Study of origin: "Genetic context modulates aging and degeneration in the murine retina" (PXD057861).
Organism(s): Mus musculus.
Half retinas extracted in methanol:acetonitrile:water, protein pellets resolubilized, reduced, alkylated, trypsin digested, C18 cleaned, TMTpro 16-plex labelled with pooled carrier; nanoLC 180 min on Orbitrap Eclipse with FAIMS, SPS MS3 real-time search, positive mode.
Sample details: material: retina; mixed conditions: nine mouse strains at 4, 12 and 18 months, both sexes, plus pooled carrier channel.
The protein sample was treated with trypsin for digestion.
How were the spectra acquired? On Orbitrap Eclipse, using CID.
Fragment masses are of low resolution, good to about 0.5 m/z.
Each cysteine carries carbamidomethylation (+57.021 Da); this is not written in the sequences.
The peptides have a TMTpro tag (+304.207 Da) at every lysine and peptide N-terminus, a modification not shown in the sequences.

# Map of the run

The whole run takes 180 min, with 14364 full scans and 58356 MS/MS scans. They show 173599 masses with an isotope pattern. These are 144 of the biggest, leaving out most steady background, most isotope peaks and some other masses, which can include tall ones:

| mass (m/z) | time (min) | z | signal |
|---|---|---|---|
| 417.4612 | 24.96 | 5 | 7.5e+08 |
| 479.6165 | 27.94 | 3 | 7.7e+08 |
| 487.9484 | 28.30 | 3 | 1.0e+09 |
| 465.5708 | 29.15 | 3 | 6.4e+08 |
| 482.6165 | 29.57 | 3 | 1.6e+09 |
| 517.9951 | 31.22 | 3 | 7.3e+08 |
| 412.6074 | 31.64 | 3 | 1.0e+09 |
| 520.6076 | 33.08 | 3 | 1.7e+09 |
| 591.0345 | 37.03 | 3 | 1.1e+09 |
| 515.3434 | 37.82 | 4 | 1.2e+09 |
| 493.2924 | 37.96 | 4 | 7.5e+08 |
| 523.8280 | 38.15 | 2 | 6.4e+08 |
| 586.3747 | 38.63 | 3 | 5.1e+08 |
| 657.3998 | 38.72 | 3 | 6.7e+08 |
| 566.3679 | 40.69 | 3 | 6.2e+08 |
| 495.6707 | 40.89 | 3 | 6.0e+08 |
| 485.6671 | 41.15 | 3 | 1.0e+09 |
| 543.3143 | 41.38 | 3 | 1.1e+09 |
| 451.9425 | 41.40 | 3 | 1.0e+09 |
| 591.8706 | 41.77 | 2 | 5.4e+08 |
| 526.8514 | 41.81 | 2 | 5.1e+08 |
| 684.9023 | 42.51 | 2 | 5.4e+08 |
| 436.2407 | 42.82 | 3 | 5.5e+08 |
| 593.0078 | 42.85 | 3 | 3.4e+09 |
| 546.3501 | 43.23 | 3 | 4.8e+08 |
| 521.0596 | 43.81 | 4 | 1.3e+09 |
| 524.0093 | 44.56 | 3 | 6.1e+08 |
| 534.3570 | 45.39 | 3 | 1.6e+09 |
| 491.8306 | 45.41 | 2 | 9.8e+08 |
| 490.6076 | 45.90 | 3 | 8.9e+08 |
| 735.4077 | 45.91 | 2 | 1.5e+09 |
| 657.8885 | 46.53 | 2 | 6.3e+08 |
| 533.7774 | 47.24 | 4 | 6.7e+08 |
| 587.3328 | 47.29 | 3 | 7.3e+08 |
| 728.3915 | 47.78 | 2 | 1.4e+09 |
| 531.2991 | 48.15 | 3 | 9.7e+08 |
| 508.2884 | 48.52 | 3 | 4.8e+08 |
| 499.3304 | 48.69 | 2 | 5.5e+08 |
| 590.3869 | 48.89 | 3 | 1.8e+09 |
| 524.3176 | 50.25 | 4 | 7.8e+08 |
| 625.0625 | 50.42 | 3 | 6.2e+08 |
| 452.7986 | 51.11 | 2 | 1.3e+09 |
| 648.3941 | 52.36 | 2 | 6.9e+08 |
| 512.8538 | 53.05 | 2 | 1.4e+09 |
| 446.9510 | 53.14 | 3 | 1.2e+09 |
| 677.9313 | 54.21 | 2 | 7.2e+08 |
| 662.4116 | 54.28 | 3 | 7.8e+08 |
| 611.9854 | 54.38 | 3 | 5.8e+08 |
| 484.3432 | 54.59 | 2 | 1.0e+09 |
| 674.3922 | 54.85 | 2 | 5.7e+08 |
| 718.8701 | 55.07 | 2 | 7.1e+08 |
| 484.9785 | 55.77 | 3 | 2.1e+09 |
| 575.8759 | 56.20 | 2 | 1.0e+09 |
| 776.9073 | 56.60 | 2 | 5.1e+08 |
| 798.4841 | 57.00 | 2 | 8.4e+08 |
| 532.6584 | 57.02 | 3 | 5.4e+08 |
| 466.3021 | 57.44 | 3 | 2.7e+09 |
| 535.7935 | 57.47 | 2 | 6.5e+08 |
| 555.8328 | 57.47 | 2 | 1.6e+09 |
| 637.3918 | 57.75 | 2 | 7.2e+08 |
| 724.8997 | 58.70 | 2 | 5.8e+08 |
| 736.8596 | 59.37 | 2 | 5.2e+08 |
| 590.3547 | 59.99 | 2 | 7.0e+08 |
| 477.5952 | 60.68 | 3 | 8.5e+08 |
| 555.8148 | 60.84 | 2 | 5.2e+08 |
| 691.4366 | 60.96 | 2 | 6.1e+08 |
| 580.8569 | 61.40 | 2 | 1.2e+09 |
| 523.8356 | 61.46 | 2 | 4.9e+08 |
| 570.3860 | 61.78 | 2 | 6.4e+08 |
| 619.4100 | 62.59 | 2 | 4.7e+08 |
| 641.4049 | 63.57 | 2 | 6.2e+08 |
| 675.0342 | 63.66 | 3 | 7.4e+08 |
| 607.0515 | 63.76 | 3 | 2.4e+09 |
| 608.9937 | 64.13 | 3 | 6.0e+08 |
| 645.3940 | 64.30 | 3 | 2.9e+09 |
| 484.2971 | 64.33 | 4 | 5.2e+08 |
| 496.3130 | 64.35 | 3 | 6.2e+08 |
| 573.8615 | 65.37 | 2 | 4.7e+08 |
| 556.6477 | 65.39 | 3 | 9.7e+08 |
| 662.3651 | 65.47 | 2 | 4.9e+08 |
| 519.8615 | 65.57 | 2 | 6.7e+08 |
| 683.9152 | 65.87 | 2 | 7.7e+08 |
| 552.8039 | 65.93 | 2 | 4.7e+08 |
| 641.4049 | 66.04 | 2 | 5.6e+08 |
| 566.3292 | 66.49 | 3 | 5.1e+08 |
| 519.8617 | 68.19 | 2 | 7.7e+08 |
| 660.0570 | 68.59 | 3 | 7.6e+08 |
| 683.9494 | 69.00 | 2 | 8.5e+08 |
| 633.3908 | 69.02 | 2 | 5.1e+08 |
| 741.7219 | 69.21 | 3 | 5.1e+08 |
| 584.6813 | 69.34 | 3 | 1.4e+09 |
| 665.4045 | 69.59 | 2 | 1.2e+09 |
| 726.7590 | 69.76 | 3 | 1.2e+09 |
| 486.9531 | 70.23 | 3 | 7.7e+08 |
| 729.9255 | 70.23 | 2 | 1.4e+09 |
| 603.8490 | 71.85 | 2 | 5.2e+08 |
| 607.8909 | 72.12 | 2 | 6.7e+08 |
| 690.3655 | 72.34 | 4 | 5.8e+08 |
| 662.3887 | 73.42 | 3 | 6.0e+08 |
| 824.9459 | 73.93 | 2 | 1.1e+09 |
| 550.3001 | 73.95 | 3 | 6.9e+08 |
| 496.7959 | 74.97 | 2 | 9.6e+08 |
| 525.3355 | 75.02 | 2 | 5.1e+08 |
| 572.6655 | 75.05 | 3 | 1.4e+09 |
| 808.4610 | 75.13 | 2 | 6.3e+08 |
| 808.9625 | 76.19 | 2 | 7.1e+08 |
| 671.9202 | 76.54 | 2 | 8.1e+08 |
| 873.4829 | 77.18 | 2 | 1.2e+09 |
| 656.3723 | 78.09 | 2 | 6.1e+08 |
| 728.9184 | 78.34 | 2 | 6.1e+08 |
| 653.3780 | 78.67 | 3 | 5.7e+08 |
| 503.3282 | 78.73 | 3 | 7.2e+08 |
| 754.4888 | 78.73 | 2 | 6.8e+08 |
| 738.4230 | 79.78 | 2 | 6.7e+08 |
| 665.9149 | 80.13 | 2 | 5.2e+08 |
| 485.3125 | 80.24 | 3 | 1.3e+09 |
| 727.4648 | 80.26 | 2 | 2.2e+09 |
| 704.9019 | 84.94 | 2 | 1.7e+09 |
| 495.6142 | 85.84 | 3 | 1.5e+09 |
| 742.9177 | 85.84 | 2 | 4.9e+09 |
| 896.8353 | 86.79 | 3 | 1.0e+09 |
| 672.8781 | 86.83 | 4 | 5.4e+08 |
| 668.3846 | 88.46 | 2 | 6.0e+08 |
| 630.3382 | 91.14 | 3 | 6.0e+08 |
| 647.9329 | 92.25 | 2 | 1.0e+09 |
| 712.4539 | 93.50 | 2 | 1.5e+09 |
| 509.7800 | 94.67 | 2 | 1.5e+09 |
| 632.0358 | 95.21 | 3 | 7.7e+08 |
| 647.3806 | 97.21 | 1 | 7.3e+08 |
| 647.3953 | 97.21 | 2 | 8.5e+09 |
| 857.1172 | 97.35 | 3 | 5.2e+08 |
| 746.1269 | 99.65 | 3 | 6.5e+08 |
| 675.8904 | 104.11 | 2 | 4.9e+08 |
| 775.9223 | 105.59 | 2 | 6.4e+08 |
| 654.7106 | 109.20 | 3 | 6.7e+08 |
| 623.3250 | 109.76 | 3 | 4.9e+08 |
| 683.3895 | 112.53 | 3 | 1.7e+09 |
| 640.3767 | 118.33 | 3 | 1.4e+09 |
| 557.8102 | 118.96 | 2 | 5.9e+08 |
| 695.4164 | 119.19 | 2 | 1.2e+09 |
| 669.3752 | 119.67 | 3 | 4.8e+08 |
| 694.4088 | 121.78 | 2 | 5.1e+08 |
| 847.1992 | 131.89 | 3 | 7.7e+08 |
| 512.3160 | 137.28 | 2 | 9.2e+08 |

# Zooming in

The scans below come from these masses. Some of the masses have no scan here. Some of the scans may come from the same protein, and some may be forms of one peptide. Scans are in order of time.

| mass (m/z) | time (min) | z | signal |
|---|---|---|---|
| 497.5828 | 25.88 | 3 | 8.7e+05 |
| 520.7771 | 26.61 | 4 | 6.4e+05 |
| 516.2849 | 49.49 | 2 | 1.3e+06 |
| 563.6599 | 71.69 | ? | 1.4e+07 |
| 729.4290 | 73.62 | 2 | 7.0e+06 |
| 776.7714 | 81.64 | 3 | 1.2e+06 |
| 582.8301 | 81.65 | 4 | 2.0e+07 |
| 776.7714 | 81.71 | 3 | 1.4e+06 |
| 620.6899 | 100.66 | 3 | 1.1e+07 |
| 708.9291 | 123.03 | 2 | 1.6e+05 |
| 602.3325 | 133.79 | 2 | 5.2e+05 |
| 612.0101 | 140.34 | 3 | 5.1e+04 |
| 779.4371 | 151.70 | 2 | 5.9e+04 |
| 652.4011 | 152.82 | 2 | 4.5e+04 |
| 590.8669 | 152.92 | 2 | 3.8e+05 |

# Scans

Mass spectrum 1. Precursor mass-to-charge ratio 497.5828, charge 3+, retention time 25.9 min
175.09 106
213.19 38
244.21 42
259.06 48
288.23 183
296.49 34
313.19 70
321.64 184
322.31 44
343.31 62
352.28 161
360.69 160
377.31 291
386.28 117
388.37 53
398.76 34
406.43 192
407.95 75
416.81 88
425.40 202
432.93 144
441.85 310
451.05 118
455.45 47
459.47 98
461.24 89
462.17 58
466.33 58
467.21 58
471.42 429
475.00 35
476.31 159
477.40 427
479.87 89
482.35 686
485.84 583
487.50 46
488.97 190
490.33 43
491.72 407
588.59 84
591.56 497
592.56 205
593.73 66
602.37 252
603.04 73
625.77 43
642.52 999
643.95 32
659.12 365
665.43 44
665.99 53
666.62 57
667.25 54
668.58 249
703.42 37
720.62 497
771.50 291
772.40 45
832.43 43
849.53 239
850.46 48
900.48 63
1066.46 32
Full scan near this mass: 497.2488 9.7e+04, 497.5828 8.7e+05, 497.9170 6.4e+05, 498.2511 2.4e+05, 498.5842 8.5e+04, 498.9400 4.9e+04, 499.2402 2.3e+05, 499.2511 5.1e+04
Ion assignments: [(175.09, "y1"), (288.23, "y2"), (425.40, "y3"), (482.35, "y4"), (642.52, "y5"), (321.64, "y5++"), (771.50, "y6"), (386.28, "y6++"), (900.48, "y7"), (451.05, "y7++"), (406.43, "b1"), (477.40, "b2"), (591.56, "b3"), (720.62, "b4"), (849.53, "b5"), (1066.46, "b7"), (602.37, "b8++"), (659.12, "b9++"), (377.31, "y6-H2O++"), (441.85, "y7-H2O++"), (459.47, "b2-H2O"), (703.42, "b4-NH3"), (491.72, "precursor-H2O+++"), (592.56, "b3 13C"), (772.40, "y6 13C"), (850.46, "b5 13C")]
Match: TANEECGHLR, confident
Protein: FYVE and coiled-coil domain-containing protein 1 (Fyco1, Q8VDC1)

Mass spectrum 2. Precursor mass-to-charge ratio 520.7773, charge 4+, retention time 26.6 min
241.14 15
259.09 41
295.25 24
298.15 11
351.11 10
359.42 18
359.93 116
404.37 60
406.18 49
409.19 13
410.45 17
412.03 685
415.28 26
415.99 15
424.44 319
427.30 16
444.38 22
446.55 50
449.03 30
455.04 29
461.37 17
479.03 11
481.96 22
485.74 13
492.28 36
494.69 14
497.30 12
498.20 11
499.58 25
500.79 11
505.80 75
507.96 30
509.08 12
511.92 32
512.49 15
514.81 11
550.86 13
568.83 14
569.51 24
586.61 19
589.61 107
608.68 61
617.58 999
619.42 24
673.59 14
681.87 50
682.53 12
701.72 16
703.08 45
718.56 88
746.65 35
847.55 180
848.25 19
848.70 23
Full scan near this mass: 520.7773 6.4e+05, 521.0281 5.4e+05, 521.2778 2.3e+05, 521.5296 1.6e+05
Ion assignments: [(446.55, "y8++"), (481.96, "y9++"), (617.58, "y12++"), (412.03, "y12+++"), (681.87, "y13++"), (746.65, "y14++"), (404.37, "b1"), (589.61, "b3"), (718.56, "b4"), (359.93, "b4++"), (847.55, "b5"), (424.44, "b5++")]
Match: VGQEEPSSAPARPASHR, confident
Protein: Calcium-binding protein 4 (Cabp4, Q8VHC5)

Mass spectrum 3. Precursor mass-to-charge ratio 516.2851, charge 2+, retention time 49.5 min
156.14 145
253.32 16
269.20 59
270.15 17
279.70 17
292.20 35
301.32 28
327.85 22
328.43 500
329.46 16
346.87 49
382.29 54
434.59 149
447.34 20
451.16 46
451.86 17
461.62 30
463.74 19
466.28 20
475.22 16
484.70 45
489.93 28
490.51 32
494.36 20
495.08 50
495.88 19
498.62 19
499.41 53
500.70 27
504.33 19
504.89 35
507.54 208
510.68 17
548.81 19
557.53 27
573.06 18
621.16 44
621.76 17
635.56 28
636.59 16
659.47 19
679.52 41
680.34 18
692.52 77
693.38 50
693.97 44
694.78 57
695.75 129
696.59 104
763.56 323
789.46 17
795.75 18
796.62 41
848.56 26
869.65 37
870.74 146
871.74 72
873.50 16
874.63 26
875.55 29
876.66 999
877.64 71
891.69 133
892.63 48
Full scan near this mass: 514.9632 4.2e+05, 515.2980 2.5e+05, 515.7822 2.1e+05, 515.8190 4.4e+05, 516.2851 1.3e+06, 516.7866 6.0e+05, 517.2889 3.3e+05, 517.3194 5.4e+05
Ion assignments: [(156.14, "y1"), (269.20, "y2"), (635.56, "b3"), (692.52, "b4"), (763.56, "b5"), (876.66, "b6"), (507.54, "precursor-H2O++"), (636.59, "b3 13C"), (877.64, "b6 13C")]
Match: GLCGAIH, fairly confident
Protein: ATP synthase F(1) complex subunit gamma, mitochondrial (Atp5f1c, Q91VR2)

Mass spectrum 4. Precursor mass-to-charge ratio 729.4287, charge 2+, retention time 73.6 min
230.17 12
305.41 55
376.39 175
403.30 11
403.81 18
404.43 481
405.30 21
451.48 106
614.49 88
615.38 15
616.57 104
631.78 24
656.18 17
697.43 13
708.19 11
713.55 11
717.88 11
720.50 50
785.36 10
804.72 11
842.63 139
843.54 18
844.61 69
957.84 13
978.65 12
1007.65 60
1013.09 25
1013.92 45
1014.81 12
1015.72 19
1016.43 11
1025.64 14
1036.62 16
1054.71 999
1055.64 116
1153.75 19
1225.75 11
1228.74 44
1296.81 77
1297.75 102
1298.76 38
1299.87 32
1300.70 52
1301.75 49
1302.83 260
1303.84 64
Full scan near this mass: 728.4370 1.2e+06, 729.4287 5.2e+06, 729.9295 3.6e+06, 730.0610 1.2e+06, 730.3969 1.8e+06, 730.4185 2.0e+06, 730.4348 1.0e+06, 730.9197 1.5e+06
Ion assignments: [(451.48, "y1"), (614.49, "y2"), (842.63, "y4"), (1054.71, "y6"), (404.43, "b1"), (616.57, "b3"), (844.61, "b5"), (1007.65, "b6"), (376.39, "a1"), (720.50, "precursor-H2O++"), (405.30, "b1 13C"), (615.38, "y2 13C"), (843.54, "y4 13C"), (1055.64, "y6 13C")]
Match: VPDDIYK, leaning
Protein: 26S proteasome non-ATPase regulatory subunit 2 (Psmd2, Q8VDM4), if the peptide is right

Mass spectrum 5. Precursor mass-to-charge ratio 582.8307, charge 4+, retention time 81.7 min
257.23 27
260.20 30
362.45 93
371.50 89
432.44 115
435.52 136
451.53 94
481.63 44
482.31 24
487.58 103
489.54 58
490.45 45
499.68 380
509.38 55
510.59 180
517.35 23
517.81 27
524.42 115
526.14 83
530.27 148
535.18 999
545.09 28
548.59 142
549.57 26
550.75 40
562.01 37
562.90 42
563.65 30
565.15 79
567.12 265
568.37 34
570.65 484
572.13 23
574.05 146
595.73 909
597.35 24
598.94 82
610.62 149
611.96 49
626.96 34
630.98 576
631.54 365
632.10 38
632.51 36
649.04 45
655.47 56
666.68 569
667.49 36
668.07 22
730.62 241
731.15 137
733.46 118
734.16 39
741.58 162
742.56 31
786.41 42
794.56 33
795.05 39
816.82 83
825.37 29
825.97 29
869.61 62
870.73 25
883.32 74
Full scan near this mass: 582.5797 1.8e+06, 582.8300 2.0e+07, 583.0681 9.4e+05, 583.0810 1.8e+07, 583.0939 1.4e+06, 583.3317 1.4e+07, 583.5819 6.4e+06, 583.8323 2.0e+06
Ion assignments: [(451.53, "y1"), (432.44, "y5++"), (510.59, "y6++"), (567.12, "y7++"), (595.73, "y8++"), (630.98, "y9++"), (666.68, "y10++"), (730.62, "y11++"), (487.58, "y11+++"), (530.27, "y12+++"), (574.05, "y13+++"), (362.45, "b1"), (509.38, "b2"), (610.62, "b3"), (741.58, "b4"), (371.50, "b4++"), (869.61, "b5"), (435.52, "b5++"), (499.68, "b6++"), (535.18, "b7++"), (570.65, "b8++"), (598.94, "b9++"), (733.46, "b11++"), (883.32, "b14++"), (816.82, "b13-H2O++"), (742.56, "b4 13C"), (870.73, "b5 13C")]
Match: GFTMQQAAGLRPSDLK, confident
Protein: Retinaldehyde-binding protein 1 (Rlbp1, Q9Z275)

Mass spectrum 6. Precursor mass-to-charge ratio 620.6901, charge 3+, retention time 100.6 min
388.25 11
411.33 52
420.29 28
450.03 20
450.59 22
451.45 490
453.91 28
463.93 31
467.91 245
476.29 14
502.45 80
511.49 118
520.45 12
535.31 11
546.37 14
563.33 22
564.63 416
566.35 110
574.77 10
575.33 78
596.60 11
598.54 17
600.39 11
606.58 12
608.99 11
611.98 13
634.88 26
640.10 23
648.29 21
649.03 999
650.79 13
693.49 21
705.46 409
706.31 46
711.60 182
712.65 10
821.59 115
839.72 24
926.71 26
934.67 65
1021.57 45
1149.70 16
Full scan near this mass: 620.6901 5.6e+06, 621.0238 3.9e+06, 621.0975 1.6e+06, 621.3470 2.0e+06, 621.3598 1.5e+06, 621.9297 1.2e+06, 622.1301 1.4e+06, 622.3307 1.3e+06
Ion assignments: [(451.45, "y1"), (564.63, "y2"), (711.60, "y3"), (839.72, "y4"), (926.71, "y5"), (463.93, "y5++"), (693.49, "b3"), (821.59, "b4"), (934.67, "b5"), (467.91, "b5++"), (1021.57, "b6"), (1149.70, "b7"), (705.46, "b9++"), (502.45, "b6-H2O++"), (566.35, "b7-H2O++"), (511.49, "b6++ or y6-H2O++"), (649.03, "y8++ or b8++"), (712.65, "y3 13C")]
Match: QMEQISQFLK, confident
Protein: Transgelin-3 (Tagln3, Q9R1Q8)

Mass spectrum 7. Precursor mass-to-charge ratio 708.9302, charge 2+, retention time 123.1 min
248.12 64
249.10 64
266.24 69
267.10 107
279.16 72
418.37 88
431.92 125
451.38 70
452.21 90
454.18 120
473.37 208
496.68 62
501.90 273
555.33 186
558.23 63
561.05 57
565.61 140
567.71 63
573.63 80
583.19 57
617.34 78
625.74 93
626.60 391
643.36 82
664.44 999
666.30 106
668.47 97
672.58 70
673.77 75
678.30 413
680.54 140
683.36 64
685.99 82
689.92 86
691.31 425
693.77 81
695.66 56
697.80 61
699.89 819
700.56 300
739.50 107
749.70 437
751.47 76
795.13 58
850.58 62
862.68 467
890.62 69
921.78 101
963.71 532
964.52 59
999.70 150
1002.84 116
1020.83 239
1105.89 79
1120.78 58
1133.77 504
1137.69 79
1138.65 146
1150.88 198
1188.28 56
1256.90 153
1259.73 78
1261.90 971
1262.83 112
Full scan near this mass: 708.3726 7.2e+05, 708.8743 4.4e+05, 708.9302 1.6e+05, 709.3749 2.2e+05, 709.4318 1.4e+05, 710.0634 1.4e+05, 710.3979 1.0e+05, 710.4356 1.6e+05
Ion assignments: [(454.18, "y4"), (555.33, "y5"), (668.47, "y6"), (739.50, "y7"), (999.70, "y9"), (418.37, "b1"), (565.61, "b2"), (678.30, "b3"), (749.70, "b4"), (862.68, "b5"), (963.71, "b6"), (1020.83, "b7"), (1133.77, "b8"), (1261.90, "b9"), (266.24, "y2-H2O"), (267.10, "y2-NH3"), (1002.84, "b7-H2O"), (1105.89, "a8"), (699.89, "precursor-H2O++"), (964.52, "b6 13C"), (1262.83, "b9 13C")]
Match: LFIALTGLQH, confident
Protein: Complex I assembly factor ACAD9, mitochondrial (Acad9, Q8JZN5)

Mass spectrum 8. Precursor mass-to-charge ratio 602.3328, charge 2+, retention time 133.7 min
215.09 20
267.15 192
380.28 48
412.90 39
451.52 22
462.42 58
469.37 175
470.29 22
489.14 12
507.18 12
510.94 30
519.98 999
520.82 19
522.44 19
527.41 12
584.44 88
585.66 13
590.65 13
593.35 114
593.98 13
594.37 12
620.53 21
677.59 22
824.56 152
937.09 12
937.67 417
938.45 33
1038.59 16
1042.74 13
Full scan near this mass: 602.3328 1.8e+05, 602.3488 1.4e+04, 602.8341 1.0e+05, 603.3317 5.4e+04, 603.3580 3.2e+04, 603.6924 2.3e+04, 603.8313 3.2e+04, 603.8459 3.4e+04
Ion assignments: [(267.15, "y2"), (380.28, "y3"), (584.44, "y5"), (620.53, "b3"), (677.59, "b4"), (824.56, "b5"), (937.67, "b6"), (593.35, "precursor-H2O++")]
Match: SDLGFITF, confident
Protein: Adipocyte-related X-chromosome expressed sequence 1 (Arxes1, C0HK79) (or a close relative)

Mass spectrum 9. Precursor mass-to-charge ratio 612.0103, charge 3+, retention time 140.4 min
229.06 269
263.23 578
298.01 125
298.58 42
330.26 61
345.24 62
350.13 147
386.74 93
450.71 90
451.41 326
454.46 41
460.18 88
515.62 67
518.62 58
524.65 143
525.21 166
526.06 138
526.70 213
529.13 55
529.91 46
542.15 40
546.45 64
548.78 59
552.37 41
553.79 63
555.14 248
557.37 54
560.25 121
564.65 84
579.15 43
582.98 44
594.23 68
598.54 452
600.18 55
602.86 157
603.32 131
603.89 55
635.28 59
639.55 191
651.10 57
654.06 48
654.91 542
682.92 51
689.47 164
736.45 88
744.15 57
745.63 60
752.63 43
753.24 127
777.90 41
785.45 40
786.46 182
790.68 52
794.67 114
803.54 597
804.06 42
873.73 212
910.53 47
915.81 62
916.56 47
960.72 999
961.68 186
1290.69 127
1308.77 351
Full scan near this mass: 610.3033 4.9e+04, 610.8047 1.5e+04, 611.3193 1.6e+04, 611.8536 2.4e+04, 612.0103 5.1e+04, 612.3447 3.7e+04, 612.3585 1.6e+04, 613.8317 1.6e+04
Ion assignments: [(229.06, "y2"), (330.26, "y3"), (639.55, "y6"), (786.46, "y7"), (689.47, "b4"), (790.68, "b5"), (525.21, "b7++"), (598.54, "b8++"), (1308.77, "b9"), (654.91, "b9++"), (753.24, "b11++"), (803.54, "b12++"), (1290.69, "b9-H2O"), (744.15, "b11-H2O++"), (794.67, "b12-H2O++")]
Match: AELATEEFLPVTPI, fairly confident
Protein: 26S proteasome non-ATPase regulatory subunit 2 (Psmd2, Q8VDM4)

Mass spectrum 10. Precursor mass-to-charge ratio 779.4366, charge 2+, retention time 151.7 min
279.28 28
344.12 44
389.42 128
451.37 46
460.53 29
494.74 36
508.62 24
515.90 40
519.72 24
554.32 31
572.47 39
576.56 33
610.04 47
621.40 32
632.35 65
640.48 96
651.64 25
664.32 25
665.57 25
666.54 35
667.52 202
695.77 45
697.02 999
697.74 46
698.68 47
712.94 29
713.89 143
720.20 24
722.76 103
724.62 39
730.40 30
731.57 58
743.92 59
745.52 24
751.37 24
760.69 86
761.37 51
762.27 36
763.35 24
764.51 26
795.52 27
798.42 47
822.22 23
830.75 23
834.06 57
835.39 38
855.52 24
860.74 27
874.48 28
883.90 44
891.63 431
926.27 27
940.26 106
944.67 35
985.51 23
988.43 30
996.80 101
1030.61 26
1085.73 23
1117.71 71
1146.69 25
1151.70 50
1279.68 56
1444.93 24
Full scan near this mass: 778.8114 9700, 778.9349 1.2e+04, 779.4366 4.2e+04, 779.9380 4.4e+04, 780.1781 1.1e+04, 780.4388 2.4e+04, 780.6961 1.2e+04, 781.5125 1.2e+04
Ion assignments: [(279.28, "y2"), (667.52, "y5"), (798.42, "y6"), (632.35, "b3"), (760.69, "b4"), (891.63, "b5"), (1151.70, "b7"), (1279.68, "b8"), (389.42, "y3-H2O"), (874.48, "b5-NH3")]
Match: LTLQMPYQLF, confident
Protein: Cytosolic 10-formyltetrahydrofolate dehydrogenase (Aldh1l1, Q8R0Y6)

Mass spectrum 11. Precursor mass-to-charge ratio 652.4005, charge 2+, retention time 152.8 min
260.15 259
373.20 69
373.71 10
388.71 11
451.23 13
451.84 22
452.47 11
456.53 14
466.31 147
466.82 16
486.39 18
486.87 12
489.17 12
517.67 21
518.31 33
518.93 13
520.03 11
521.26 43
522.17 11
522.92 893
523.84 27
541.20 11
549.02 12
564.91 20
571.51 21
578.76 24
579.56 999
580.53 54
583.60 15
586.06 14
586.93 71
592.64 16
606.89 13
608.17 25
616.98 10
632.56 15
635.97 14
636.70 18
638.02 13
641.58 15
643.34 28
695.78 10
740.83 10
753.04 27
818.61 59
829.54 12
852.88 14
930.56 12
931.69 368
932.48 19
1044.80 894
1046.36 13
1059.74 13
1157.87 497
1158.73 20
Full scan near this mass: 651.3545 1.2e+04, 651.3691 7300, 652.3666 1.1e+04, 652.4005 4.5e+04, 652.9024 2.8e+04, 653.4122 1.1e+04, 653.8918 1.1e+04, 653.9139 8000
Ion assignments: [(260.15, "y2"), (373.20, "y3"), (517.67, "b2"), (818.61, "b4"), (931.69, "b5"), (1044.80, "b6"), (1157.87, "b7"), (1158.73, "b7 13C")]
Match: LVDWIILQ, confident
Protein: Transgelin-3 (Tagln3, Q9R1Q8)

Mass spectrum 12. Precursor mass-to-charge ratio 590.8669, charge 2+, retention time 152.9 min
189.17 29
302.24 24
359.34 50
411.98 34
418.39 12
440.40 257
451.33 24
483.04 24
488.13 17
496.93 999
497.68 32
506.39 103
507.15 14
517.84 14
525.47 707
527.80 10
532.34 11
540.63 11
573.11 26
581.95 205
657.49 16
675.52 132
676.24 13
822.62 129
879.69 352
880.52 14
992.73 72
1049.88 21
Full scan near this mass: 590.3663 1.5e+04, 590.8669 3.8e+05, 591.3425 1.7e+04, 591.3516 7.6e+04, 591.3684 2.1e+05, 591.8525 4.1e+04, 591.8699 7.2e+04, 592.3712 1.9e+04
Ion assignments: [(189.17, "y2"), (302.24, "y3"), (359.34, "y4"), (506.39, "y5"), (418.39, "b1"), (675.52, "b4"), (822.62, "b5"), (879.69, "b6"), (992.73, "b7"), (1049.88, "b8"), (657.49, "b4-H2O"), (581.95, "precursor-H2O++"), (880.52, "b6 13C")]
Match: LGSIFGLGL, confident
Protein: 26S proteasome non-ATPase regulatory subunit 2 (Psmd2, Q8VDM4)

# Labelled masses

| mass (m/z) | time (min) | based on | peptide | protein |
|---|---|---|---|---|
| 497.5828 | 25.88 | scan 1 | TANEECGHLR | Fyco1 |
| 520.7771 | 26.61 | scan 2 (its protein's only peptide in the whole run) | VGQEEPSSAPARPASHR | Cabp4 (rests on one peptide) |
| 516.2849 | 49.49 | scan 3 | GLCGAIH | Atp5f1c |
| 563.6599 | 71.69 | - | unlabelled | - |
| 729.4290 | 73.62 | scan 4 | VPDDIYK (uncertain) | Psmd2, if the peptide is right |
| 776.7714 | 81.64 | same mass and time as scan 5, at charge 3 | GFTMQQAAGLRPSDLK | Rlbp1 |
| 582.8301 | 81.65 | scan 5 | GFTMQQAAGLRPSDLK | Rlbp1 |
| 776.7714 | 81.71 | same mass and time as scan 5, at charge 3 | GFTMQQAAGLRPSDLK | Rlbp1 |
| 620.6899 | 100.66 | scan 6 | QMEQISQFLK | Tagln3 |
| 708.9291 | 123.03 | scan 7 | LFIALTGLQH | Acad9 |
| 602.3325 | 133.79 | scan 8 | SDLGFITF | Arxes1 (or a close relative) |
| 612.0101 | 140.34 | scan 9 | AELATEEFLPVTPI | Psmd2 |
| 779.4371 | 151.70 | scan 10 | LTLQMPYQLF | Aldh1l1 |
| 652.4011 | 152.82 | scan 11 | LVDWIILQ | Tagln3 |
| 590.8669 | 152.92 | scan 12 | LGSIFGLGL | Psmd2 |

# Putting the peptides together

- Scans 6 and 11: 2 peptides of Transgelin-3 (Tagln3, Q9R1Q8). These scans cover residues 30-37 and 89-98 of its 199 residues.
- Scans 9 and 12: 2 peptides of 26S proteasome non-ATPase regulatory subunit 2 (Psmd2, Q8VDM4). These scans cover residues 479-487 and 880-893 of its 908 residues. Scan 4 may belong here too.